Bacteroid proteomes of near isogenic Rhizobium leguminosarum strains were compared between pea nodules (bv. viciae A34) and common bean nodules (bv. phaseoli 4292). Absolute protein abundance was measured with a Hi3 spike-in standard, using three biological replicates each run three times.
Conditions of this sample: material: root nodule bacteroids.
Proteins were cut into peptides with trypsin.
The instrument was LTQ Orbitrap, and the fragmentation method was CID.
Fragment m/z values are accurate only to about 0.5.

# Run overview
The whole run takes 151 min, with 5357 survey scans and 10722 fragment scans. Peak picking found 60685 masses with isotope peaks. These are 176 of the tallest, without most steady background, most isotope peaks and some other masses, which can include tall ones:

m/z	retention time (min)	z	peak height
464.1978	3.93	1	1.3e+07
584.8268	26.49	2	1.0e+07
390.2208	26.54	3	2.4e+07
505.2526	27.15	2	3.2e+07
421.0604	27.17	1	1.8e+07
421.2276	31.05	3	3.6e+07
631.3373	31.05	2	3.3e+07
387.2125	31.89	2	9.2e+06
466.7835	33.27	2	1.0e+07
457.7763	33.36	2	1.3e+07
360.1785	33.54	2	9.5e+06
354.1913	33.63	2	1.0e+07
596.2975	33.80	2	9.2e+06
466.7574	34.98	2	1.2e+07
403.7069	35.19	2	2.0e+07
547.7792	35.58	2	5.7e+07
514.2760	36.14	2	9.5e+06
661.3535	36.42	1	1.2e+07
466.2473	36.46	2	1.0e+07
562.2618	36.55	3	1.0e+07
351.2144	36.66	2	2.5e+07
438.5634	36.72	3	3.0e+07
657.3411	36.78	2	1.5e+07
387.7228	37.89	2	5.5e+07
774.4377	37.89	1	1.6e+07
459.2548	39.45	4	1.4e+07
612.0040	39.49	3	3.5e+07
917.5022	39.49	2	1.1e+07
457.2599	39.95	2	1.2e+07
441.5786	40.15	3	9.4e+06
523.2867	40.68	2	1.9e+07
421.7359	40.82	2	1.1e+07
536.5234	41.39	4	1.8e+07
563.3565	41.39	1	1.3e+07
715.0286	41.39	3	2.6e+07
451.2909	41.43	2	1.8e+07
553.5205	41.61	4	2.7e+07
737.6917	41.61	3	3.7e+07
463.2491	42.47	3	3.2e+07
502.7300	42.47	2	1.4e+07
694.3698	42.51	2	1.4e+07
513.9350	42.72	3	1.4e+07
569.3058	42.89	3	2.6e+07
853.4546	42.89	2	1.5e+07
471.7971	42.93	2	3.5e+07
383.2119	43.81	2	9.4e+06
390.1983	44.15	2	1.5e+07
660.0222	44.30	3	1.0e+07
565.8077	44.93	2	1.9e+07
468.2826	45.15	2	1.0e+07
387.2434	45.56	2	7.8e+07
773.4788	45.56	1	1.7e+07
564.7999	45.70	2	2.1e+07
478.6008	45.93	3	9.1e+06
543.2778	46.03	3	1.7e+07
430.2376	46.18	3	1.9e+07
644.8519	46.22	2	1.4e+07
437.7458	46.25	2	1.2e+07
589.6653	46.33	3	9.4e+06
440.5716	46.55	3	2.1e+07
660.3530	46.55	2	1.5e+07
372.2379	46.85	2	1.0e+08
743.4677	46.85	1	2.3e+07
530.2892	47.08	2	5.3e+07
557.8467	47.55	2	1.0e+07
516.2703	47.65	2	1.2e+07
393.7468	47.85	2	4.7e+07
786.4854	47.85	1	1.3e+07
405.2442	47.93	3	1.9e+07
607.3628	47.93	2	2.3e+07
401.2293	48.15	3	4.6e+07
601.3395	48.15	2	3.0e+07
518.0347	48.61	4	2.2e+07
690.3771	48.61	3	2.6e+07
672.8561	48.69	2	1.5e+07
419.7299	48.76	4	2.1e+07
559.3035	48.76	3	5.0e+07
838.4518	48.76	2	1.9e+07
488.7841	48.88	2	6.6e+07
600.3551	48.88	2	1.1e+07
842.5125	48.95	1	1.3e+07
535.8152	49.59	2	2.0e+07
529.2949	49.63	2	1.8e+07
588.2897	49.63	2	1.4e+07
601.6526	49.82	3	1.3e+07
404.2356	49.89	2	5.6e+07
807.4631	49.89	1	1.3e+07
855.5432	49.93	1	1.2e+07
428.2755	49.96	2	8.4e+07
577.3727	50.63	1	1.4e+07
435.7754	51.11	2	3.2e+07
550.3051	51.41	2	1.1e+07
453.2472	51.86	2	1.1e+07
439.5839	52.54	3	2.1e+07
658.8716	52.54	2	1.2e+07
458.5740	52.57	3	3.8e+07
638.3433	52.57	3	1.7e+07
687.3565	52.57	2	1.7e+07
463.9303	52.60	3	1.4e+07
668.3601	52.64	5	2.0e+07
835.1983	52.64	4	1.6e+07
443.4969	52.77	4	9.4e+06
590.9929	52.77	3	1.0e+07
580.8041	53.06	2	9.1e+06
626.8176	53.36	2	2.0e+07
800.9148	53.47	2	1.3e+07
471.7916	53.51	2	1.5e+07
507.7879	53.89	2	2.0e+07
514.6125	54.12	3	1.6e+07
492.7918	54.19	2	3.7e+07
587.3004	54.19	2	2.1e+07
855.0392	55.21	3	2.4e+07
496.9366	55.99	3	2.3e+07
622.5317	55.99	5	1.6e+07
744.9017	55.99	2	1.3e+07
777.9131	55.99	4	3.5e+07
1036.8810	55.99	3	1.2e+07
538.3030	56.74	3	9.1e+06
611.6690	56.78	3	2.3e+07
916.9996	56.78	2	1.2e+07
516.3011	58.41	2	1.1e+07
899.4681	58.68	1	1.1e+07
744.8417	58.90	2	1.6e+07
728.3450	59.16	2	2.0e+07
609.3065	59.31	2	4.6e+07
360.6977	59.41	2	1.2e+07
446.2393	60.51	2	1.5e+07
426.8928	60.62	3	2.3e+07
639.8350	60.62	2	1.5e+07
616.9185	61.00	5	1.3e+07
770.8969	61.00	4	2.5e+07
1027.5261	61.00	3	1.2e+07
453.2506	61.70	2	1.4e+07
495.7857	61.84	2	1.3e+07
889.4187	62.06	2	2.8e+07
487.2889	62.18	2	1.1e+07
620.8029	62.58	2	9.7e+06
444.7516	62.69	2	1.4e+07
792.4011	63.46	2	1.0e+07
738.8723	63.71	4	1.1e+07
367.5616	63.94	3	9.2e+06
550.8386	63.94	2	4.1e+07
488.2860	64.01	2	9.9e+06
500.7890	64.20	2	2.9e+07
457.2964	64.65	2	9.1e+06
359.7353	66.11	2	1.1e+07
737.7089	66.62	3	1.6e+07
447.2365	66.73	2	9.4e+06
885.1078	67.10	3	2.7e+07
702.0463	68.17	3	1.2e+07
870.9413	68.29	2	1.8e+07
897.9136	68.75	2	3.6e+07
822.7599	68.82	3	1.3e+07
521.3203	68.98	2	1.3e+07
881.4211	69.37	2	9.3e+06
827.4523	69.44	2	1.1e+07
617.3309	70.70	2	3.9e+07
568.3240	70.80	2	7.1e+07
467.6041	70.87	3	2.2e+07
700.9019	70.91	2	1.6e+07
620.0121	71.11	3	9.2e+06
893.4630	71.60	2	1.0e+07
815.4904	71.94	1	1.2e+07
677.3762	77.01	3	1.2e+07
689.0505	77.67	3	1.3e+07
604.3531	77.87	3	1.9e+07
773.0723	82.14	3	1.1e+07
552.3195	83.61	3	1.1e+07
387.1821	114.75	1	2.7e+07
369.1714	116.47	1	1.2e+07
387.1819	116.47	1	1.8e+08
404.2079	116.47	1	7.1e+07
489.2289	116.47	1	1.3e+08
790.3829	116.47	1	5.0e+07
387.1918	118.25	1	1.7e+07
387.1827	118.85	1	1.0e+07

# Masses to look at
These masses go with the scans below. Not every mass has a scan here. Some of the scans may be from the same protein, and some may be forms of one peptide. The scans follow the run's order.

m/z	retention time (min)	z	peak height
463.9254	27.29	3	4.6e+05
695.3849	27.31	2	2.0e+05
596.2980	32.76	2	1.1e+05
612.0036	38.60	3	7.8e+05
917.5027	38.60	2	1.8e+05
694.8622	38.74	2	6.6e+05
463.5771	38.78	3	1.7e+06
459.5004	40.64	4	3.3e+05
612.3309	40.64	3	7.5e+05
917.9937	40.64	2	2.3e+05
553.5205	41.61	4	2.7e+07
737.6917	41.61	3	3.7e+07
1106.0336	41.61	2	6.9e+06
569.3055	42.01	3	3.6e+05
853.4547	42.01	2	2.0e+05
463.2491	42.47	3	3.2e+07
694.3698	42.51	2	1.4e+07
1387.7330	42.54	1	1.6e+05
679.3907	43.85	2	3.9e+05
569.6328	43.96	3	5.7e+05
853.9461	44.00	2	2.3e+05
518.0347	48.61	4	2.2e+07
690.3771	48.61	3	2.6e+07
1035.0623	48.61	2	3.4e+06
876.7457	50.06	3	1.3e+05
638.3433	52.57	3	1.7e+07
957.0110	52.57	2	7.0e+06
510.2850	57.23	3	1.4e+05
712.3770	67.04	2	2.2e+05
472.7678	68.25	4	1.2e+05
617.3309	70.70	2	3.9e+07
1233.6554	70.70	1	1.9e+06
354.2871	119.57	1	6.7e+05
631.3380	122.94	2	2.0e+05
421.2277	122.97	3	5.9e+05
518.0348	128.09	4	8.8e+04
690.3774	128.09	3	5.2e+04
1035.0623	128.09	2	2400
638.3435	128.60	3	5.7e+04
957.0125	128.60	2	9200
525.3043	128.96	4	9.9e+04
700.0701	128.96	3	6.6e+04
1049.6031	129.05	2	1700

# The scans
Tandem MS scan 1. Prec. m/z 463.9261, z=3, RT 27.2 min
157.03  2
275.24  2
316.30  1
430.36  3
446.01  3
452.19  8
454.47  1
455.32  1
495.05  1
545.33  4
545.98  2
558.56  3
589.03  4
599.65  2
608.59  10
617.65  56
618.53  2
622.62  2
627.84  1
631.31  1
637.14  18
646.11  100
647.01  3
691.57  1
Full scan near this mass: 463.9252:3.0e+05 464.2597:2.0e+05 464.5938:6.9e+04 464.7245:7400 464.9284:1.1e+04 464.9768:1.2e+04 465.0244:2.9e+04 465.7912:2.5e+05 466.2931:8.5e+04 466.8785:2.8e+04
Assignment: VGGSTEVEVKEKK
ID confidence: very strong
Protein: Chaperonin GroEL (groEL, P34939) (or a close relative)
Labelled peaks:
mz,ion
430.36,y7++
545.33,y9++
589.03,y10++
617.65,y11++
646.11,y12++
157.03,b2
558.56,b11++
608.59,y11-H2O++ or y11-NH3++
637.14,y12-H2O++ or y12-NH3++

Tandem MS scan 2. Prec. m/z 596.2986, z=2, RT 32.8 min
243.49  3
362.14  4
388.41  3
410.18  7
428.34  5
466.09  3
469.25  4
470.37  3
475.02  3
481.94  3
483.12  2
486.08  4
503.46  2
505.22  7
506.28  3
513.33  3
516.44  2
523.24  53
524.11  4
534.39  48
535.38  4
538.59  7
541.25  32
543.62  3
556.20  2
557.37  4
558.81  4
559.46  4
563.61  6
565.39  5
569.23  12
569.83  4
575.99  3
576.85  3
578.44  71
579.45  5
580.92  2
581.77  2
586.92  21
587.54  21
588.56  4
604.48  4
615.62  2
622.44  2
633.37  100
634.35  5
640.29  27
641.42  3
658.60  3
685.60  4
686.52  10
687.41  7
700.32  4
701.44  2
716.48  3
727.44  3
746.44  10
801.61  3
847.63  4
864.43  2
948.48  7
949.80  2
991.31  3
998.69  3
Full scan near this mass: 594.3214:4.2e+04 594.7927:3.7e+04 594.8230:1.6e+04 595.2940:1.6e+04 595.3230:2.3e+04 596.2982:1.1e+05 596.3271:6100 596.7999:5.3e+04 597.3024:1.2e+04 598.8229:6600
Assignment: ENTTIVDGSGAK
ID confidence: very strong
Protein: Chaperonin GroEL (groEL, P34939) (or a close relative)
Labelled peaks:
mz,ion
362.14,y4
534.39,y6
633.37,y7
746.44,y8
847.63,y9
948.48,y10
428.34,b4-H2O
541.25,b5-H2O
640.29,b6-H2O
587.54,precursor-H2O++
535.38,y6 iso1
634.35,y7 iso1

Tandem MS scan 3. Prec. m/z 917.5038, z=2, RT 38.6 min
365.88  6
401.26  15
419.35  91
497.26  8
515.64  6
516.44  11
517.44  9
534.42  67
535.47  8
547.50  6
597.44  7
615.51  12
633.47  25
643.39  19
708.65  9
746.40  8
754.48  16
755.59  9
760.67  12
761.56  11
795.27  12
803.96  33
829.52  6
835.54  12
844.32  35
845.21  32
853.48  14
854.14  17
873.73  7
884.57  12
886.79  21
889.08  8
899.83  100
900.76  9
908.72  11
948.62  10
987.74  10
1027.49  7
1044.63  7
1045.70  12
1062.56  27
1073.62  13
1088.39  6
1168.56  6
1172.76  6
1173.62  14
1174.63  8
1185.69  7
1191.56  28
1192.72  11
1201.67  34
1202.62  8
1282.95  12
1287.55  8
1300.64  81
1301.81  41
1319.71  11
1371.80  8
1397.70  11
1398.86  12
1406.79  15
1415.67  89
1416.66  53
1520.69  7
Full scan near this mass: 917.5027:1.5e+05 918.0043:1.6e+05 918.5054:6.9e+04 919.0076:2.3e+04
Against scan 2, the neutral mass is about 642.41 Da heavier. The peaks in common include scan 2's y6, y7, y8 and y10.
Assignment: KVSISKENTTIVDGSGAK
ID confidence: very strong
Protein: Chaperonin GroEL (groEL, P34939)
Labelled peaks:
mz,ion
419.35,y5
534.42,y6
633.47,y7
746.40,y8
948.62,y10
1062.56,y11
1191.56,y12
1319.71,y13
1406.79,y14
760.67,y15++
803.96,y16++
853.48,y17++
643.39,b6
987.74,b9
1088.39,b10
1201.67,b11
1300.64,b12
1415.67,b13
708.65,b13++
401.26,y5-H2O
829.52,y9-H2O
1044.63,y11-H2O
497.26,b5-H2O
754.48,b7-H2O
1397.70,b13-H2O
1398.86,b13-NH3
615.51,a6
844.32,b17++ or y17-H2O++
1173.62,y12-H2O or a11
908.72,precursor-H2O++
535.47,y6 iso1
1192.72,y12 iso1
1202.62,b11 iso1
1301.81,b12 iso1
1416.66,b13 iso1

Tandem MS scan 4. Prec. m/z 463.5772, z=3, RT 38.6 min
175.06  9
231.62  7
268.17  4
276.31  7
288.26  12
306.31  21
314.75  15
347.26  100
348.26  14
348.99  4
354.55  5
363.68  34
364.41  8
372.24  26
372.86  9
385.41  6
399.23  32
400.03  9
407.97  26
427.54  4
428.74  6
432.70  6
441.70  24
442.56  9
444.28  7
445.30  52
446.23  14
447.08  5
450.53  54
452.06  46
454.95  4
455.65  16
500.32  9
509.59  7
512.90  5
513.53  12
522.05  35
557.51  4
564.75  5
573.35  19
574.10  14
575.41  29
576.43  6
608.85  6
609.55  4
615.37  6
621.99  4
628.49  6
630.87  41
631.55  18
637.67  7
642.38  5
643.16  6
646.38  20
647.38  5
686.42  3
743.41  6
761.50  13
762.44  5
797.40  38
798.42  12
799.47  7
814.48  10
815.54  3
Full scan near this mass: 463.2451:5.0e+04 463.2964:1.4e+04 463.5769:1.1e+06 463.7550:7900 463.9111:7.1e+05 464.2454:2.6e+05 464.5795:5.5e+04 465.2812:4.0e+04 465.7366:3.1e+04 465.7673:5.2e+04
Assignment: KDRIDDALN[Deamidated]ATR
ID confidence: very strong
Protein: Chaperonin GroEL (groEL, P34939) (or a close relative)
Labelled peaks:
mz,ion
175.06,y1
276.31,y2
347.26,y3
575.41,y5
288.26,y5++
646.38,y6
761.50,y7
573.35,y10++
630.87,y11++
628.49,b5
743.41,b6
814.48,b7
407.97,b7++
522.05,b9++
444.28,y4-H2O
445.30,y4-NH3
314.75,b5++ or y6-H2O++
446.23,y4-NH3 iso1
576.43,y5 iso1
647.38,y6 iso1
762.44,y7 iso1
815.54,b7 iso1

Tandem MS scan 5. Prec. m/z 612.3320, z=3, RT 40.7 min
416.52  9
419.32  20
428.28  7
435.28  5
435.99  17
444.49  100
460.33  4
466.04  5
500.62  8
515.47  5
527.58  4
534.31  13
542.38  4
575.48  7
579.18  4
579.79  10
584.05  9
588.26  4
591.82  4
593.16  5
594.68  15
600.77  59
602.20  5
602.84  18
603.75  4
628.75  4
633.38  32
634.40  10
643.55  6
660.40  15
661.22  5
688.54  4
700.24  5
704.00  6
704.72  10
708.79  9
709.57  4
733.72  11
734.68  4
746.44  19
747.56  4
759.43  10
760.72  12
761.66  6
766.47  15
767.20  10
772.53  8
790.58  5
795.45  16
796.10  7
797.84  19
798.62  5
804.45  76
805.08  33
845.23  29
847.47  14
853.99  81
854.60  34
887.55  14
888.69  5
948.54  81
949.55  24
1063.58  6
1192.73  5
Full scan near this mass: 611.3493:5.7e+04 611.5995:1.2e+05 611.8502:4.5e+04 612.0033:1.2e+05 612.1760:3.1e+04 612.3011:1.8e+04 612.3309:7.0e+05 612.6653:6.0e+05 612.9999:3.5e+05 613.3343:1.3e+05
Against scan 3, this peptide measures about 0.98 Da heavier. The peaks in common include scan 3's b6, b13++, y5, y6, y7, y8, y10 and y16++.
Assignment: KVSISKEN[Deamidated]TTIVDGSGAK
ID confidence: very strong
Protein: Chaperonin GroEL (groEL, P34939)
Labelled peaks:
mz,ion
419.32,y5
534.31,y6
633.38,y7
746.44,y8
847.47,y9
948.54,y10
1063.58,y11
1192.73,y12
704.72,y14++
804.45,y16++
853.99,y17++
428.28,b4
515.47,b5
643.55,b6
772.53,b7
887.55,b8
444.49,b8++
708.79,b13++
795.45,y16-H2O++
845.23,b17++ or y17-H2O++
634.40,y7 iso1
747.56,y8 iso1
888.69,b8 iso1
949.55,y10 iso1

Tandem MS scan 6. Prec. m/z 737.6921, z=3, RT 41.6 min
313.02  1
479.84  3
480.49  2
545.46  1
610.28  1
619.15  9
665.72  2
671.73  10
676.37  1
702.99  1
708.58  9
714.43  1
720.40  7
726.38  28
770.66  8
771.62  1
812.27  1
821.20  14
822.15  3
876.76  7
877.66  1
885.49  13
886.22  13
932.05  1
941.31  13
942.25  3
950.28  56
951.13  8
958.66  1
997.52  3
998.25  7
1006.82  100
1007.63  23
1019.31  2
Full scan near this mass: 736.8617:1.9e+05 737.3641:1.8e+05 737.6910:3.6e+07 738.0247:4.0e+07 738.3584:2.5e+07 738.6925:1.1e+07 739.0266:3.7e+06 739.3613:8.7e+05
Assignment: AQIEETTSDYDREKLQER
ID confidence: very strong
Protein: Chaperonin GroEL (groEL, P34939) (or a close relative)
Labelled peaks:
mz,ion
619.15,y9++
770.66,y12++
821.20,y13++
885.49,y14++
950.28,y15++
1006.82,y16++
671.73,y16+++
997.52,y16-H2O++

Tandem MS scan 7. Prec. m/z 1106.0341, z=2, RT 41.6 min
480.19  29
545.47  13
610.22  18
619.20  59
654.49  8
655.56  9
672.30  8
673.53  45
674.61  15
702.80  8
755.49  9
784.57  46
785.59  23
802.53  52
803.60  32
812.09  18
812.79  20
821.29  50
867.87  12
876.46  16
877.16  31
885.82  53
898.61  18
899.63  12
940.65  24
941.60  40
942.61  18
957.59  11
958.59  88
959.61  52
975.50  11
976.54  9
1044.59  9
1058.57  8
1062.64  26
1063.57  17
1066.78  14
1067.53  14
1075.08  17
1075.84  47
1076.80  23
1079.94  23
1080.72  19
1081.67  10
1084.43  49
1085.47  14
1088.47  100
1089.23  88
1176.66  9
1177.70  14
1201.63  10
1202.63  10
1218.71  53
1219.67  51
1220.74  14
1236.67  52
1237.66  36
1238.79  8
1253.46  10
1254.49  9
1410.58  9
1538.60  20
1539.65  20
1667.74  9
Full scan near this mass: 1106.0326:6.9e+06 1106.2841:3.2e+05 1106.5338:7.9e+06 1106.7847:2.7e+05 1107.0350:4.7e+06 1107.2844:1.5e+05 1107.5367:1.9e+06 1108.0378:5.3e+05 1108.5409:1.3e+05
The same neutral mass as scan 6, at another charge and at about the same time. Recurring here: that scan's y9++, y13++ and y14++.
Assignment: AQIEETTSDYDREKLQER
ID confidence: strong
Protein: Chaperonin GroEL (groEL, P34939) (or a close relative)
Labelled peaks:
mz,ion
545.47,y4
673.53,y5
802.53,y6
958.59,y7
1236.67,y9
619.20,y9++
821.29,y13++
885.82,y14++
672.30,b6
975.50,b9
1253.46,b11
1538.60,b13
940.65,y7-H2O
654.49,b6-H2O
755.49,b7-H2O
957.59,b9-H2O
655.56,y5-H2O or b6-NH3
674.61,y5 iso1
803.60,y6 iso1
959.61,y7 iso1
1237.66,y9 iso1
1254.49,b11 iso1

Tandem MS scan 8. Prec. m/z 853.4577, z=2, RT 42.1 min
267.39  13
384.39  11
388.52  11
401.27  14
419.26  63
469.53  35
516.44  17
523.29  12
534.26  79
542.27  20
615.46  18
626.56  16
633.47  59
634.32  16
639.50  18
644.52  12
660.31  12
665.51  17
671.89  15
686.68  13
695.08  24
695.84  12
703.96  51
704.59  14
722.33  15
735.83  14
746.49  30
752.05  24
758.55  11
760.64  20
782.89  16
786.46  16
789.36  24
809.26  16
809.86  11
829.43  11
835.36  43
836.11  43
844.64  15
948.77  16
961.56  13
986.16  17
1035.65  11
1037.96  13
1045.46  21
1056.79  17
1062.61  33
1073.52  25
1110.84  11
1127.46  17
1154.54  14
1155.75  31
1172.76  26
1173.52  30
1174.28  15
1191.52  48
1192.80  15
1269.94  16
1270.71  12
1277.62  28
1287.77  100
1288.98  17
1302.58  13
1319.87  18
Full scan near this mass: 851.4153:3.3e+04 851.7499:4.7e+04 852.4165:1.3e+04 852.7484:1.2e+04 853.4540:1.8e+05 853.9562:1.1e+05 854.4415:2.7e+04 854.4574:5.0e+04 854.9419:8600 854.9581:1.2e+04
Compared with scan 3, the neutral mass is about 128.09 Da lighter. Shared peaks include scan 3's y6, y7, y8, y10, y11, y12, y13 and y15++. Moved by the same mass: that scan's b11 to 1073.52 (b10 here), b12 to 1172.76 (b11 here), b13 to 1287.77 (b12 here).
Assignment: VSISKENTTIVDGSGAK
ID confidence: very strong
Protein: Chaperonin GroEL (groEL, P34939)
Labelled peaks:
mz,ion
419.26,y5
534.26,y6
633.47,y7
746.49,y8
948.77,y10
1062.61,y11
1191.52,y12
1319.87,y13
703.96,y14++
760.64,y15++
644.52,b6
758.55,b7
1073.52,b10
1172.76,b11
1287.77,b12
401.27,y5-H2O
615.46,y7-H2O
626.56,b6-H2O
1155.75,b11-NH3
844.64,precursor-H2O++
634.32,y7 iso1

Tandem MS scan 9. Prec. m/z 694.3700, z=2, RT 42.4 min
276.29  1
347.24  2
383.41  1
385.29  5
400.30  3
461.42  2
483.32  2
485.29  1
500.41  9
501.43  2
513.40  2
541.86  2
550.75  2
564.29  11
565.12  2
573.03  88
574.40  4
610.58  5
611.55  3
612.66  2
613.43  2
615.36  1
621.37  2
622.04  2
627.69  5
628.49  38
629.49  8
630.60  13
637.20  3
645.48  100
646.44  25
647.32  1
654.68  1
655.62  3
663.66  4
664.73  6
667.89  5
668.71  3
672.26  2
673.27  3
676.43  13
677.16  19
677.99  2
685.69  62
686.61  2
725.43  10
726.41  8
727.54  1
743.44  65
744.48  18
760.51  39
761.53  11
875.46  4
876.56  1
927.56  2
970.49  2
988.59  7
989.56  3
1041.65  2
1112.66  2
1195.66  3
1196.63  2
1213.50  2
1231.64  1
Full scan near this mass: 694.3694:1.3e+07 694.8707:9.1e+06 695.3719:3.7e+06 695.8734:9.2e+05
Compared with scan 4, the neutral mass is about 0.98 Da lighter. Shared peaks include scan 4's b5, b6, y2, y10++ and y11++.
Assignment: KDRIDDALNATR
ID confidence: very strong
Protein: Chaperonin GroEL (groEL, P34939) (or a close relative)
Labelled peaks:
mz,ion
276.29,y2
461.42,y4
574.40,y5
645.48,y6
760.51,y7
875.46,y8
988.59,y9
573.03,y10++
630.60,y11++
400.30,b3
513.40,b4
628.49,b5
743.44,b6
927.56,b8
1041.65,b9
1112.66,b10
725.43,b6-H2O
1195.66,b11-H2O
685.69,precursor-H2O++
629.49,b5 iso1
646.44,y6 iso1
744.48,b6 iso1
761.53,y7 iso1
876.56,y8 iso1
989.56,y9 iso1

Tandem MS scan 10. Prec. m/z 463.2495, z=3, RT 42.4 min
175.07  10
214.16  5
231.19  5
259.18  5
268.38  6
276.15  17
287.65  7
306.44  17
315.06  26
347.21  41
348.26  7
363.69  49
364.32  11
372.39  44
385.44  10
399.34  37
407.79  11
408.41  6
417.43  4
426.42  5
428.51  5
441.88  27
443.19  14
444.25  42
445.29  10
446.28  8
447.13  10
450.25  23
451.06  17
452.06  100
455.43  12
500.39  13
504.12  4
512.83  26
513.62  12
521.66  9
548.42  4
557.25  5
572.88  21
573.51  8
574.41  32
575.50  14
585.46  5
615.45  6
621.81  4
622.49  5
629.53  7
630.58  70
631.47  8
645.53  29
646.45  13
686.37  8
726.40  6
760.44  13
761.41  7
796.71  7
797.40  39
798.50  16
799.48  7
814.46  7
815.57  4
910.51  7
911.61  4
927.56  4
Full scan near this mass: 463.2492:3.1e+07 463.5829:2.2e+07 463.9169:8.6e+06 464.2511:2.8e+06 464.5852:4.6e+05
The same neutral mass as scan 9, in a different charge state and at about the same time. Shared peaks include scan 9's b8, y2, y5, y6, y7, y10++ and y11++.
Assignment: KDRIDDALNATR
ID confidence: very strong
Protein: Chaperonin GroEL (groEL, P34939) (or a close relative)
Labelled peaks:
mz,ion
175.07,y1
276.15,y2
347.21,y3
231.19,y4++
574.41,y5
287.65,y5++
645.53,y6
760.44,y7
572.88,y10++
630.58,y11++
372.39,b6++
814.46,b7
407.79,b7++
927.56,b8
521.66,b9++
259.18,y2-NH3
443.19,y4-H2O
444.25,y4-NH3
726.40,b6-NH3
910.51,b8-NH3
455.43,b8-H2O++
445.29,y4-NH3 iso1
575.50,y5 iso1
646.45,y6 iso1
761.41,y7 iso1
815.57,b7 iso1
911.61,b8-NH3 iso1

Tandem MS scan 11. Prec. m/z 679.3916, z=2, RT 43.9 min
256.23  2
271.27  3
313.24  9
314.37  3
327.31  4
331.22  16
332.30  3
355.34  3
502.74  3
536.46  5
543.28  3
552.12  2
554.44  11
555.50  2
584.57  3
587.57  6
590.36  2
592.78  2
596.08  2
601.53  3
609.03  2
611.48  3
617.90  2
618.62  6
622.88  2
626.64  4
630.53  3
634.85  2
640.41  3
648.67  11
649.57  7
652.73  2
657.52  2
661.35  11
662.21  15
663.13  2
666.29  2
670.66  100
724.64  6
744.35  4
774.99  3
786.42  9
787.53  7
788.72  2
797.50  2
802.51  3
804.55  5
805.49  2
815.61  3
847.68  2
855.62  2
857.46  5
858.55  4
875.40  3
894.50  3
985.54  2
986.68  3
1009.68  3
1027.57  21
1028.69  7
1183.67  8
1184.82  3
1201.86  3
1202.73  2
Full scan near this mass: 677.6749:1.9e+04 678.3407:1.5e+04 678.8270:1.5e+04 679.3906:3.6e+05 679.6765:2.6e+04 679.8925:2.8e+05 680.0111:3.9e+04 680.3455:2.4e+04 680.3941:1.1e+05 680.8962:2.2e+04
Assignment: IAAVKAPGFGDRR
ID confidence: very strong
Protein: Chaperonin GroEL (groEL, P34939) (or a close relative)
Labelled peaks:
mz,ion
331.22,y2
804.55,y7
875.40,y8
256.23,b3
355.34,b4
554.44,b6
855.62,b9
1027.57,b11
1183.67,b12
313.24,y2-H2O
786.42,y7-H2O
857.46,y8-H2O
985.54,y9-H2O
536.46,b6-H2O
894.50,b10-H2O
327.31,a4
670.66,precursor-H2O++
555.50,b6 iso1
805.49,y7 iso1
1028.69,b11 iso1
1184.82,b12 iso1

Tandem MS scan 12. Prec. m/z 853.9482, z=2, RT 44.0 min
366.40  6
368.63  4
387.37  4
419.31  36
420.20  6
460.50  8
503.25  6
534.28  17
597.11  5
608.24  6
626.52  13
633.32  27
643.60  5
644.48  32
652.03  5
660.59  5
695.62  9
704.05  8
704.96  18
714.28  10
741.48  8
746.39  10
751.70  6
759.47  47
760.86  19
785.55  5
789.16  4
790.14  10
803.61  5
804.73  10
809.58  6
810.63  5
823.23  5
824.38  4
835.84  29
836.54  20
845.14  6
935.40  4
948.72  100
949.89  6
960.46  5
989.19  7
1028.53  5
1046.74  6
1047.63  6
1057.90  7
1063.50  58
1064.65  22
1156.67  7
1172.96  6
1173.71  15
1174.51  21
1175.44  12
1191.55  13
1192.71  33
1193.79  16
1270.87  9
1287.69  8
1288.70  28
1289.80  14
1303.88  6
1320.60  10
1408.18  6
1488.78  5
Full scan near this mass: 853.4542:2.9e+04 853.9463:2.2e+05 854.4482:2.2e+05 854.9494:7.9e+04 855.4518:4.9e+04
Compared with scan 8, this peptide measures about 0.98 Da heavier. Shared peaks include that scan's b6, y5, y6, y7, y8, y10 and y15++.
Assignment: VSISKEN[Deamidated]TTIVDGSGAK
ID confidence: very strong
Protein: Chaperonin GroEL (groEL, P34939)
Labelled peaks:
mz,ion
419.31,y5
534.28,y6
633.32,y7
746.39,y8
948.72,y10
1063.50,y11
1192.71,y12
597.11,y12++
1320.60,y13
760.86,y15++
804.73,y16++
387.37,b4
644.48,b6
759.47,b7
1173.71,b11
1288.70,b12
1174.51,y12-H2O
695.62,y14-H2O++
626.52,b6-H2O
741.48,b7-H2O
1156.67,b11-NH3
1270.87,b12-H2O
845.14,precursor-H2O++
420.20,y5 iso1
949.89,y10 iso1
1064.65,y11 iso1
1175.44,y12-H2O iso1
1193.79,y12 iso1
1289.80,b12 iso1

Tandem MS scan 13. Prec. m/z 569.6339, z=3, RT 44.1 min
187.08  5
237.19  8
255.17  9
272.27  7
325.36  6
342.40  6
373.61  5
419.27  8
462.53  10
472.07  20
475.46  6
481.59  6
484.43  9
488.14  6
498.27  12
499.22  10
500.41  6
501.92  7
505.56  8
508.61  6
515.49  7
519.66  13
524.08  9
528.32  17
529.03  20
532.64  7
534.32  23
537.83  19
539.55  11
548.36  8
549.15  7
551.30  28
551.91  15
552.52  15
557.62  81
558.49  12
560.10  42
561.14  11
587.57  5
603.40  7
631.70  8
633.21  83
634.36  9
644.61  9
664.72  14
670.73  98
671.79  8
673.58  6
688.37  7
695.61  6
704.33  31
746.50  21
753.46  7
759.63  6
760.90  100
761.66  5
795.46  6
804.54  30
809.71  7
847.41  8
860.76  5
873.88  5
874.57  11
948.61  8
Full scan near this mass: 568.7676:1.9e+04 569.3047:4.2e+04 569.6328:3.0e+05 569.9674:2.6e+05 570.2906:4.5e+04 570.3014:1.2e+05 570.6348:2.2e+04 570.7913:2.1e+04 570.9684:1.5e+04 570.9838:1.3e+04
Same neutral mass as scan 12, at another charge and at about the same time. Shared peaks include that scan's b7, y5, y6, y7, y8, y10, y15++ and y16++.
Assignment: VSISKEN[Deamidated]TTIVDGSGAK
ID confidence: strong
Protein: Chaperonin GroEL (groEL, P34939)
Labelled peaks:
mz,ion
419.27,y5
534.32,y6
633.21,y7
746.50,y8
847.41,y9
948.61,y10
704.33,y14++
760.90,y15++
804.54,y16++
187.08,b2
515.49,b5
759.63,b7
481.59,b9++
537.83,b10++
587.57,b11++
673.58,b13++
498.27,b5-NH3
529.03,b10-H2O++
272.27,a3
644.61,b6 or b12++
634.36,y7 iso1

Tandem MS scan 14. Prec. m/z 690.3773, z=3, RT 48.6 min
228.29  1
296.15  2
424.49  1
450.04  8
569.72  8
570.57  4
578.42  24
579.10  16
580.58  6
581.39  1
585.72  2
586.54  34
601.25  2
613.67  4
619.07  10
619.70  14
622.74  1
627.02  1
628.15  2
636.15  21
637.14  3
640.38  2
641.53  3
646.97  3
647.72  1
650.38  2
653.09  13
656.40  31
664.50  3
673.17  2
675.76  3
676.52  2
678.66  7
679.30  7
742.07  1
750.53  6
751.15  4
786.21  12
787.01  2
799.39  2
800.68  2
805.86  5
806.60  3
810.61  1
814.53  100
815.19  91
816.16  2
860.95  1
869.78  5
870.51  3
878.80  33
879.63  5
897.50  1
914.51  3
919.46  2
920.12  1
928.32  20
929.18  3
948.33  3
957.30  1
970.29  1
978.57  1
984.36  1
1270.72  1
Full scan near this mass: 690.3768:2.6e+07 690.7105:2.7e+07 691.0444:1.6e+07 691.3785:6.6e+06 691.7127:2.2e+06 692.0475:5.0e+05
Assignment: ITVKGANDDQEAGINIVRR
ID confidence: very strong
Protein: Chaperonin GroEL (groEL, P34939)
Labelled peaks:
mz,ion
450.04,y8++
578.42,y10++
1270.72,y11
636.15,y11++
750.53,y13++
786.21,y14++
814.53,y15++
878.80,y16++
928.32,y17++
619.07,y17+++
653.09,y18+++
914.51,b9
586.54,b11++
948.33,b18++
641.53,b13-H2O++
656.40,a7
569.72,y10-H2O++ or y10-NH3++

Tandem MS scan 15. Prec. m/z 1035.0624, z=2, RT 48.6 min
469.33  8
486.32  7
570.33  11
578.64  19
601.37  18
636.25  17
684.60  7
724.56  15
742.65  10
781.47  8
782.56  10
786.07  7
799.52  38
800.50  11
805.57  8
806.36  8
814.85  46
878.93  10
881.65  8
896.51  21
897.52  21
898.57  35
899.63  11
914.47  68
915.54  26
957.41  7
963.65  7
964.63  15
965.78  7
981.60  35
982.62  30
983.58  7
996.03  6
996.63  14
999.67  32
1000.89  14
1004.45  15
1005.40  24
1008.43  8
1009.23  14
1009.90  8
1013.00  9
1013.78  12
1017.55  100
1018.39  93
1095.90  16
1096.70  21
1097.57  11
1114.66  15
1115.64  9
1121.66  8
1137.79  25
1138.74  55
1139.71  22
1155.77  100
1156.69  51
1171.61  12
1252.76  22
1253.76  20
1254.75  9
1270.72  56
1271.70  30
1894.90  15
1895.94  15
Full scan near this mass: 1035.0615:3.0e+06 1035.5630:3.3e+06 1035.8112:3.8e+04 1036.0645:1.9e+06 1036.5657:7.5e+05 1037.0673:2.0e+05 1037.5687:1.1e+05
The same neutral mass as scan 14, at another charge and at about the same time. Recurring here: that scan's b9, y10++, y11, y14++ and y15++.
Assignment: ITVKGANDDQEAGINIVRR
ID confidence: very strong
Protein: Chaperonin GroEL (groEL, P34939)
Labelled peaks:
mz,ion
898.57,y8
1155.77,y10
578.64,y10++
1270.72,y11
786.07,y14++
814.85,y15++
570.33,b6
799.52,b8
914.47,b9
1171.61,b11
1894.90,b18
881.65,y8-NH3
1252.76,y11-H2O
805.57,y15-H2O++
781.47,b8-H2O
782.56,b8-NH3
896.51,b9-H2O
897.52,b9-NH3
800.50,b8 iso1
899.63,y8 iso1
915.54,b9 iso1
1156.69,y10 iso1
1253.76,y11-H2O iso1
1271.70,y11 iso1
1895.94,b18 iso1

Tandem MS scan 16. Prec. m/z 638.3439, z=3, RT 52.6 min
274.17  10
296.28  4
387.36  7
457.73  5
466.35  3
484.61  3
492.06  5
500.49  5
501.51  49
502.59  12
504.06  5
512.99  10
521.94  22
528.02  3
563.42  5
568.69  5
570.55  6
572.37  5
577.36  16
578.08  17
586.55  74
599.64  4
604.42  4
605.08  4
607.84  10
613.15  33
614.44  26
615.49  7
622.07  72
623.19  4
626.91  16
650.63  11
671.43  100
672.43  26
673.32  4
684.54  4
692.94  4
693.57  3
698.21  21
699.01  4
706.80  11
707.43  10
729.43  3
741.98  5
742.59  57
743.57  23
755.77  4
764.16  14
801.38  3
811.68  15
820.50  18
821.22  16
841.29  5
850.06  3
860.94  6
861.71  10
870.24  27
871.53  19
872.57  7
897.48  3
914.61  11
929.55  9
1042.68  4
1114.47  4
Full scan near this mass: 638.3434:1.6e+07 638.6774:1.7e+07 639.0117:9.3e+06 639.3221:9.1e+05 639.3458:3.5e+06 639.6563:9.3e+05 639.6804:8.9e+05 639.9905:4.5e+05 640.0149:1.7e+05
Relative to scan 14, the neutral mass is about 156.10 Da lighter. Shared peaks include that scan's b9 and b11++. Moved by the same mass, divided by the ion's charge: scan 14's b18++ to 870.24 (b17++ here), y10++ to 500.49 (y9++ here), y17++ to 850.06 (y16++ here).
Assignment: ITVKGANDDQEAGINIVR
ID confidence: very strong
Protein: Chaperonin GroEL (groEL, P34939)
Labelled peaks:
mz,ion
274.17,y2
387.36,y3
501.51,y4
614.44,y5
671.43,y6
742.59,y7
871.53,y8
500.49,y9++
850.06,y16++
570.55,b6
684.54,b7
914.61,b9
457.73,b9++
1042.68,b10
521.94,b10++
586.55,b11++
622.07,b12++
650.63,b13++
706.80,b14++
764.16,b15++
820.50,b16++
870.24,b17++
296.28,b3-H2O
512.99,b10-H2O++
577.36,b11-H2O++
613.15,b12-H2O++
698.21,b14-H2O++
811.68,b16-H2O++
502.59,y4 iso1
743.57,y7 iso1
872.57,y8 iso1

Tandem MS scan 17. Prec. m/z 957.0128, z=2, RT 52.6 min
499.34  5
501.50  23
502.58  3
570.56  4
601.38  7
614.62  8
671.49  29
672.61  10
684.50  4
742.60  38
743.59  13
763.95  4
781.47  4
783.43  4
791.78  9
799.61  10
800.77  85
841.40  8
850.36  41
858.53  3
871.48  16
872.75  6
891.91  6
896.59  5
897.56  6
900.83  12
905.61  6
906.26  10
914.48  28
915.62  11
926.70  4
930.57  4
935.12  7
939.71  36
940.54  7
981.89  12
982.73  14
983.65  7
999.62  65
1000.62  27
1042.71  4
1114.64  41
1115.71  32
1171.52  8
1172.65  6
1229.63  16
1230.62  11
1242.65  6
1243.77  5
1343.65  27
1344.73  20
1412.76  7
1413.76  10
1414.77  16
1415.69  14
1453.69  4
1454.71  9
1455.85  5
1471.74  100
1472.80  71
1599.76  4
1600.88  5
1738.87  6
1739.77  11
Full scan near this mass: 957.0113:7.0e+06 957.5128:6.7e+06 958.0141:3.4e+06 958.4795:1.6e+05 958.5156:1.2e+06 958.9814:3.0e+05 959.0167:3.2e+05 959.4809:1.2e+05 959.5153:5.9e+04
Same neutral mass as scan 16, in a different charge state and at about the same time. Shared peaks include that scan's b10, b15++, y4, y5, y6, y7, y8 and y16++.
Assignment: ITVKGANDDQEAGINIVR
ID confidence: very strong
Protein: Chaperonin GroEL (groEL, P34939)
Labelled peaks:
mz,ion
501.50,y4
614.62,y5
671.49,y6
742.60,y7
871.48,y8
999.62,y9
1114.64,y10
1229.63,y11
1343.65,y12
1414.77,y13
1471.74,y14
1599.76,y15
800.77,y15++
850.36,y16++
900.83,y17++
499.34,b5
570.56,b6
684.50,b7
799.61,b8
914.48,b9
1042.71,b10
1171.52,b11
1242.65,b12
1412.76,b14
763.95,b15++
1738.87,b17
1453.69,y14-H2O
1454.71,y14-NH3
781.47,b8-H2O
896.59,b9-H2O
897.56,b9-NH3
502.58,y4 iso1
672.61,y6 iso1
743.59,y7 iso1
915.62,b9 iso1
1000.62,y9 iso1
1115.71,y10 iso1
1172.65,b11 iso1
1230.62,y11 iso1
1243.77,b12 iso1
1344.73,y12 iso1
1415.69,y13 iso1
1455.85,y14-NH3 iso1
1472.80,y14 iso1

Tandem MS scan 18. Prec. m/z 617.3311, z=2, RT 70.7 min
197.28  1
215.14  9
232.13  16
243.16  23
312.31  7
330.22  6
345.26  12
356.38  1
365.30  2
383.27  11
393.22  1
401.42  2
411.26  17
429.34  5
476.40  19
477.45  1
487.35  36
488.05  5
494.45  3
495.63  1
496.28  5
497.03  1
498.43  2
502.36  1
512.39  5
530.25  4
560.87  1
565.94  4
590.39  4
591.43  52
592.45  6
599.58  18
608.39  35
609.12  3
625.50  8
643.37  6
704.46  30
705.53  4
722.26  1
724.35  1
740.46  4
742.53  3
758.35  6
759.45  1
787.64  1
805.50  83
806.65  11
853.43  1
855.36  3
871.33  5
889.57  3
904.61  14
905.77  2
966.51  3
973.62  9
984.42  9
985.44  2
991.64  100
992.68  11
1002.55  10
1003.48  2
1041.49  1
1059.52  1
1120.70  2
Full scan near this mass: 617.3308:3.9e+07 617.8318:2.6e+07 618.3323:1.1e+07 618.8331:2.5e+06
Assignment: LESVTLDMLGR
ID confidence: very strong
Protein: Chaperonin GroEL (groEL, P34939) (or a close relative)
Labelled peaks:
mz,ion
232.13,y2
345.26,y3
476.40,y4
591.43,y5
704.46,y6
805.50,y7
904.61,y8
991.64,y9
496.28,y9++
243.16,b2
330.22,b3
429.34,b4
530.25,b5
643.37,b6
758.35,b7
889.57,b8
1002.55,b9
973.62,y9-H2O
487.35,y9-H2O++
312.31,b3-H2O
411.26,b4-H2O
512.39,b5-H2O
625.50,b6-H2O
740.46,b7-H2O
871.33,b8-H2O
984.42,b9-H2O
215.14,a2 or y2-NH3
608.39,precursor-H2O++
477.45,y4 iso1
592.45,y5 iso1
705.53,y6 iso1
759.45,b7 iso1
806.65,y7 iso1
905.77,y8 iso1
985.44,b9-H2O iso1
992.68,y9 iso1
1003.48,b9 iso1

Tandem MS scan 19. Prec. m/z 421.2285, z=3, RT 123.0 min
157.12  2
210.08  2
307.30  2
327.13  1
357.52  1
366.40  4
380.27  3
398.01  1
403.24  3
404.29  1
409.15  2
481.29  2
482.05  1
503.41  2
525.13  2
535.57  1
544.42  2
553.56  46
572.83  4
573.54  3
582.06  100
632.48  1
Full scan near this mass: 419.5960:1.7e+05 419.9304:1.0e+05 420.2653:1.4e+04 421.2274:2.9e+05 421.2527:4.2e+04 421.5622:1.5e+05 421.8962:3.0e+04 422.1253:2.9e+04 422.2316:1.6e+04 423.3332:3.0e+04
Relative to scan 1, the neutral mass is about 128.09 Da lighter. The peaks in common include scan 1's b2. Moved by the same mass, divided by the ion's charge: that scan's y7++ to 366.40 (y6++ here), y9++ to 481.29 (y8++ here), y10++ to 525.13 (y9++ here), y11++ to 553.56 (y10++ here), y12++ to 582.06 (y11++ here).
Assignment: VGGSTEVEVKEK
ID confidence: very strong
Protein: Chaperonin GroEL (groEL, P34939) (or a close relative)
Labelled peaks:
mz,ion
366.40,y6++
481.29,y8++
525.13,y9++
553.56,y10++
582.06,y11++
157.12,b2
380.27,b8++
572.83,y11-H2O++

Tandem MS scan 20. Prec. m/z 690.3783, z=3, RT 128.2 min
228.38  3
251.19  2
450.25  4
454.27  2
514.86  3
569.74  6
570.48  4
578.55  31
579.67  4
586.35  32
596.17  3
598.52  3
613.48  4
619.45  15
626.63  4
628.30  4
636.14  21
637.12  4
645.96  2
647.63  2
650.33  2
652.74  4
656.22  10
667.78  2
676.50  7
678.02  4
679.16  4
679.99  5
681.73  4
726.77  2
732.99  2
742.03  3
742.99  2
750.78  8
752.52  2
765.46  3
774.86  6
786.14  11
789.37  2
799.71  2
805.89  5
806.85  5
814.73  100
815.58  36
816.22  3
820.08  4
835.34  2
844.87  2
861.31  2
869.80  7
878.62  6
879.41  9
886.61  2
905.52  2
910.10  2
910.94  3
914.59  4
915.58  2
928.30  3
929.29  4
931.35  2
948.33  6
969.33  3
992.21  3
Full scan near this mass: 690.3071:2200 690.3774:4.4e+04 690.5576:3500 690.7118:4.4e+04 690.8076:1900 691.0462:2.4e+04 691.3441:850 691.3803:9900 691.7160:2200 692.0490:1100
The same neutral mass as scan 15, in a different charge state, but 80 min later. The peaks in common include that scan's b6, b9, y10++, y14++ and y15++.
Assignment: ITVKGANDDQEAGINIVRR
ID confidence: very strong
Protein: Chaperonin GroEL (groEL, P34939)
Labelled peaks:
mz,ion
578.55,y10++
636.14,y11++
750.78,y13++
786.14,y14++
814.73,y15++
878.62,y16++
619.45,y17+++
570.48,b6
914.59,b9
586.35,b11++
656.22,a7
915.58,b9 iso1

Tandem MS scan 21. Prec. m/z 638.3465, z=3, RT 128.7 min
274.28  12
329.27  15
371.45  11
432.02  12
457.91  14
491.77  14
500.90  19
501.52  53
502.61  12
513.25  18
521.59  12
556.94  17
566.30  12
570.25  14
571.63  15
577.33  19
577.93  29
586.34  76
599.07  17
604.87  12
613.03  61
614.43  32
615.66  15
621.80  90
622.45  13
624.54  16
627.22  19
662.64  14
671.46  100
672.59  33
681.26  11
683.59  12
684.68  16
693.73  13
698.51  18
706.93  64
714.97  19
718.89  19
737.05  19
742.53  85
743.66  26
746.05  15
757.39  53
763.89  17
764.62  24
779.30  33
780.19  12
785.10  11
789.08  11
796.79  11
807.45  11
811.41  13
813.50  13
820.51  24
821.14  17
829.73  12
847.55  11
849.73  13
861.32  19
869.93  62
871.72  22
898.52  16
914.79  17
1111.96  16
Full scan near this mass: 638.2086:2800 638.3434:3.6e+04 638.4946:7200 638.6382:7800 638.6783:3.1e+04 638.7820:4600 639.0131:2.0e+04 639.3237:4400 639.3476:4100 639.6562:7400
The same neutral mass as scan 17, in a different charge state, but 76 min later. The peaks in common include that scan's b6, b15++, y4, y5, y6, y7 and y8.
Assignment: ITVKGANDDQEAGINIVR
ID confidence: very strong
Protein: Chaperonin GroEL (groEL, P34939)
Labelled peaks:
mz,ion
274.28,y2
501.52,y4
614.43,y5
671.46,y6
742.53,y7
871.72,y8
570.25,b6
457.91,b9++
586.34,b11++
621.80,b12++
706.93,b14++
763.89,b15++
820.51,b16++
869.93,b17++
613.03,b12-H2O++
502.61,y4 iso1
743.66,y7 iso1

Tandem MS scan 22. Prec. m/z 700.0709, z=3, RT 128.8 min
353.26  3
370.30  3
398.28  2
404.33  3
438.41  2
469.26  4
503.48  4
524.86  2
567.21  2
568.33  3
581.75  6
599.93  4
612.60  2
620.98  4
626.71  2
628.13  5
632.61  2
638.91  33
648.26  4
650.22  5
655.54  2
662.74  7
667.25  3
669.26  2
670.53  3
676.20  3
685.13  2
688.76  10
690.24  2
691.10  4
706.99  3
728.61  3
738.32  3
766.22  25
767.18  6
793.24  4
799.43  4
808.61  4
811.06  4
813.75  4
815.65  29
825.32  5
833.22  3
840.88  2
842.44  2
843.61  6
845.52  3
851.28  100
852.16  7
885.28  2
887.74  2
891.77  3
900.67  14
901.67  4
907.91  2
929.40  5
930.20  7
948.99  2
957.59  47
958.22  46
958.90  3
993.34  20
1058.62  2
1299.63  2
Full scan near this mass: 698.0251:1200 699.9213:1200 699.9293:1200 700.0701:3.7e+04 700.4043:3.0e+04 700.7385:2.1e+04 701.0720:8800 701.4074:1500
Assignment: LAGGVAVIRVGGSTEVEVKEK
ID confidence: very strong
Protein: Chaperonin GroEL (groEL, P34939) (or a close relative)
Labelled peaks:
mz,ion
404.33,y3
503.48,y4
581.75,y11++
766.22,y14++
815.65,y15++
851.28,y16++
900.67,y17++
957.59,y19++
638.91,y19+++
993.34,y20++
398.28,b5
469.26,b6
568.33,b7

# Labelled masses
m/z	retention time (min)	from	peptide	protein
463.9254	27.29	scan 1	VGGSTEVEVKEKK	groEL (or a close relative)
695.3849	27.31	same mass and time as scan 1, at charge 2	VGGSTEVEVKEKK	groEL (or a close relative)
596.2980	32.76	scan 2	ENTTIVDGSGAK	groEL (or a close relative)
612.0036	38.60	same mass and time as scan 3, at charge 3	KVSISKENTTIVDGSGAK	groEL
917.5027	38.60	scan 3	KVSISKENTTIVDGSGAK	groEL
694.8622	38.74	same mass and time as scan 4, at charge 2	KDRIDDALN[Deamidated]ATR	groEL (or a close relative)
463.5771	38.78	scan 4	KDRIDDALN[Deamidated]ATR	groEL (or a close relative)
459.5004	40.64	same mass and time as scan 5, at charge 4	KVSISKEN[Deamidated]TTIVDGSGAK	groEL
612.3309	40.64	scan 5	KVSISKEN[Deamidated]TTIVDGSGAK	groEL
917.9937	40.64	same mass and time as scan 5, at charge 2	KVSISKEN[Deamidated]TTIVDGSGAK	groEL
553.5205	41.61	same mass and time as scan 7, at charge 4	AQIEETTSDYDREKLQER	groEL (or a close relative)
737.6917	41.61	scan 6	AQIEETTSDYDREKLQER	groEL (or a close relative)
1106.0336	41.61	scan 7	AQIEETTSDYDREKLQER	groEL (or a close relative)
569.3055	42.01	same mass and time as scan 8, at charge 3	VSISKENTTIVDGSGAK	groEL
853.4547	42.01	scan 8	VSISKENTTIVDGSGAK	groEL
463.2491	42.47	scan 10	KDRIDDALNATR	groEL (or a close relative)
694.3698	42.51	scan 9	KDRIDDALNATR	groEL (or a close relative)
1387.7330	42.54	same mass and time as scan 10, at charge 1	KDRIDDALNATR	groEL (or a close relative)
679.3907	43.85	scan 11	IAAVKAPGFGDRR	groEL (or a close relative)
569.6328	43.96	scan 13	VSISKEN[Deamidated]TTIVDGSGAK	groEL
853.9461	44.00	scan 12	VSISKEN[Deamidated]TTIVDGSGAK	groEL
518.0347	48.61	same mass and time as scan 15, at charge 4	ITVKGANDDQEAGINIVRR	groEL
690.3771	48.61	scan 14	ITVKGANDDQEAGINIVRR	groEL
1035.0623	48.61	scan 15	ITVKGANDDQEAGINIVRR	groEL
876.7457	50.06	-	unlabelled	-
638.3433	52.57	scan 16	ITVKGANDDQEAGINIVR	groEL
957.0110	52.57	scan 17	ITVKGANDDQEAGINIVR	groEL
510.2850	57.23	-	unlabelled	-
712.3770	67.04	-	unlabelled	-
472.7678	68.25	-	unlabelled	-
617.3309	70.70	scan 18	LESVTLDMLGR	groEL (or a close relative)
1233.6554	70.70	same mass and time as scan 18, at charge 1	LESVTLDMLGR	groEL (or a close relative)
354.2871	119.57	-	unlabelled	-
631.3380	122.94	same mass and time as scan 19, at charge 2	VGGSTEVEVKEK	groEL (or a close relative)
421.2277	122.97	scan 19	VGGSTEVEVKEK	groEL (or a close relative)
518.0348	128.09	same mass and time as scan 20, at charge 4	ITVKGANDDQEAGINIVRR	groEL
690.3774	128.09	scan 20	ITVKGANDDQEAGINIVRR	groEL
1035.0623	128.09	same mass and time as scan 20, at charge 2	ITVKGANDDQEAGINIVRR	groEL
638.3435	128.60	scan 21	ITVKGANDDQEAGINIVR	groEL
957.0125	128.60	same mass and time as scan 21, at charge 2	ITVKGANDDQEAGINIVR	groEL
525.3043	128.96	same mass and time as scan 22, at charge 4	LAGGVAVIRVGGSTEVEVKEK	groEL (or a close relative)
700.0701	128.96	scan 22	LAGGVAVIRVGGSTEVEVKEK	groEL (or a close relative)
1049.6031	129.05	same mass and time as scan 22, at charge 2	LAGGVAVIRVGGSTEVEVKEK	groEL (or a close relative)

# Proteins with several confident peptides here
- Scans 1, 2, 3, 4, 5, 6, 7, 8, 9, 10, 11, 12, 13, 14, 15, 16, 17, 18, 19, 20, 21 and 22: 12 peptides of Chaperonin GroEL (groEL, P34939). These scans cover residues 273-285, 309-319, 322-339, 351-368, 372-404 and 426-444 of its 546 residues. 8 of the peptides could also come from a close relative.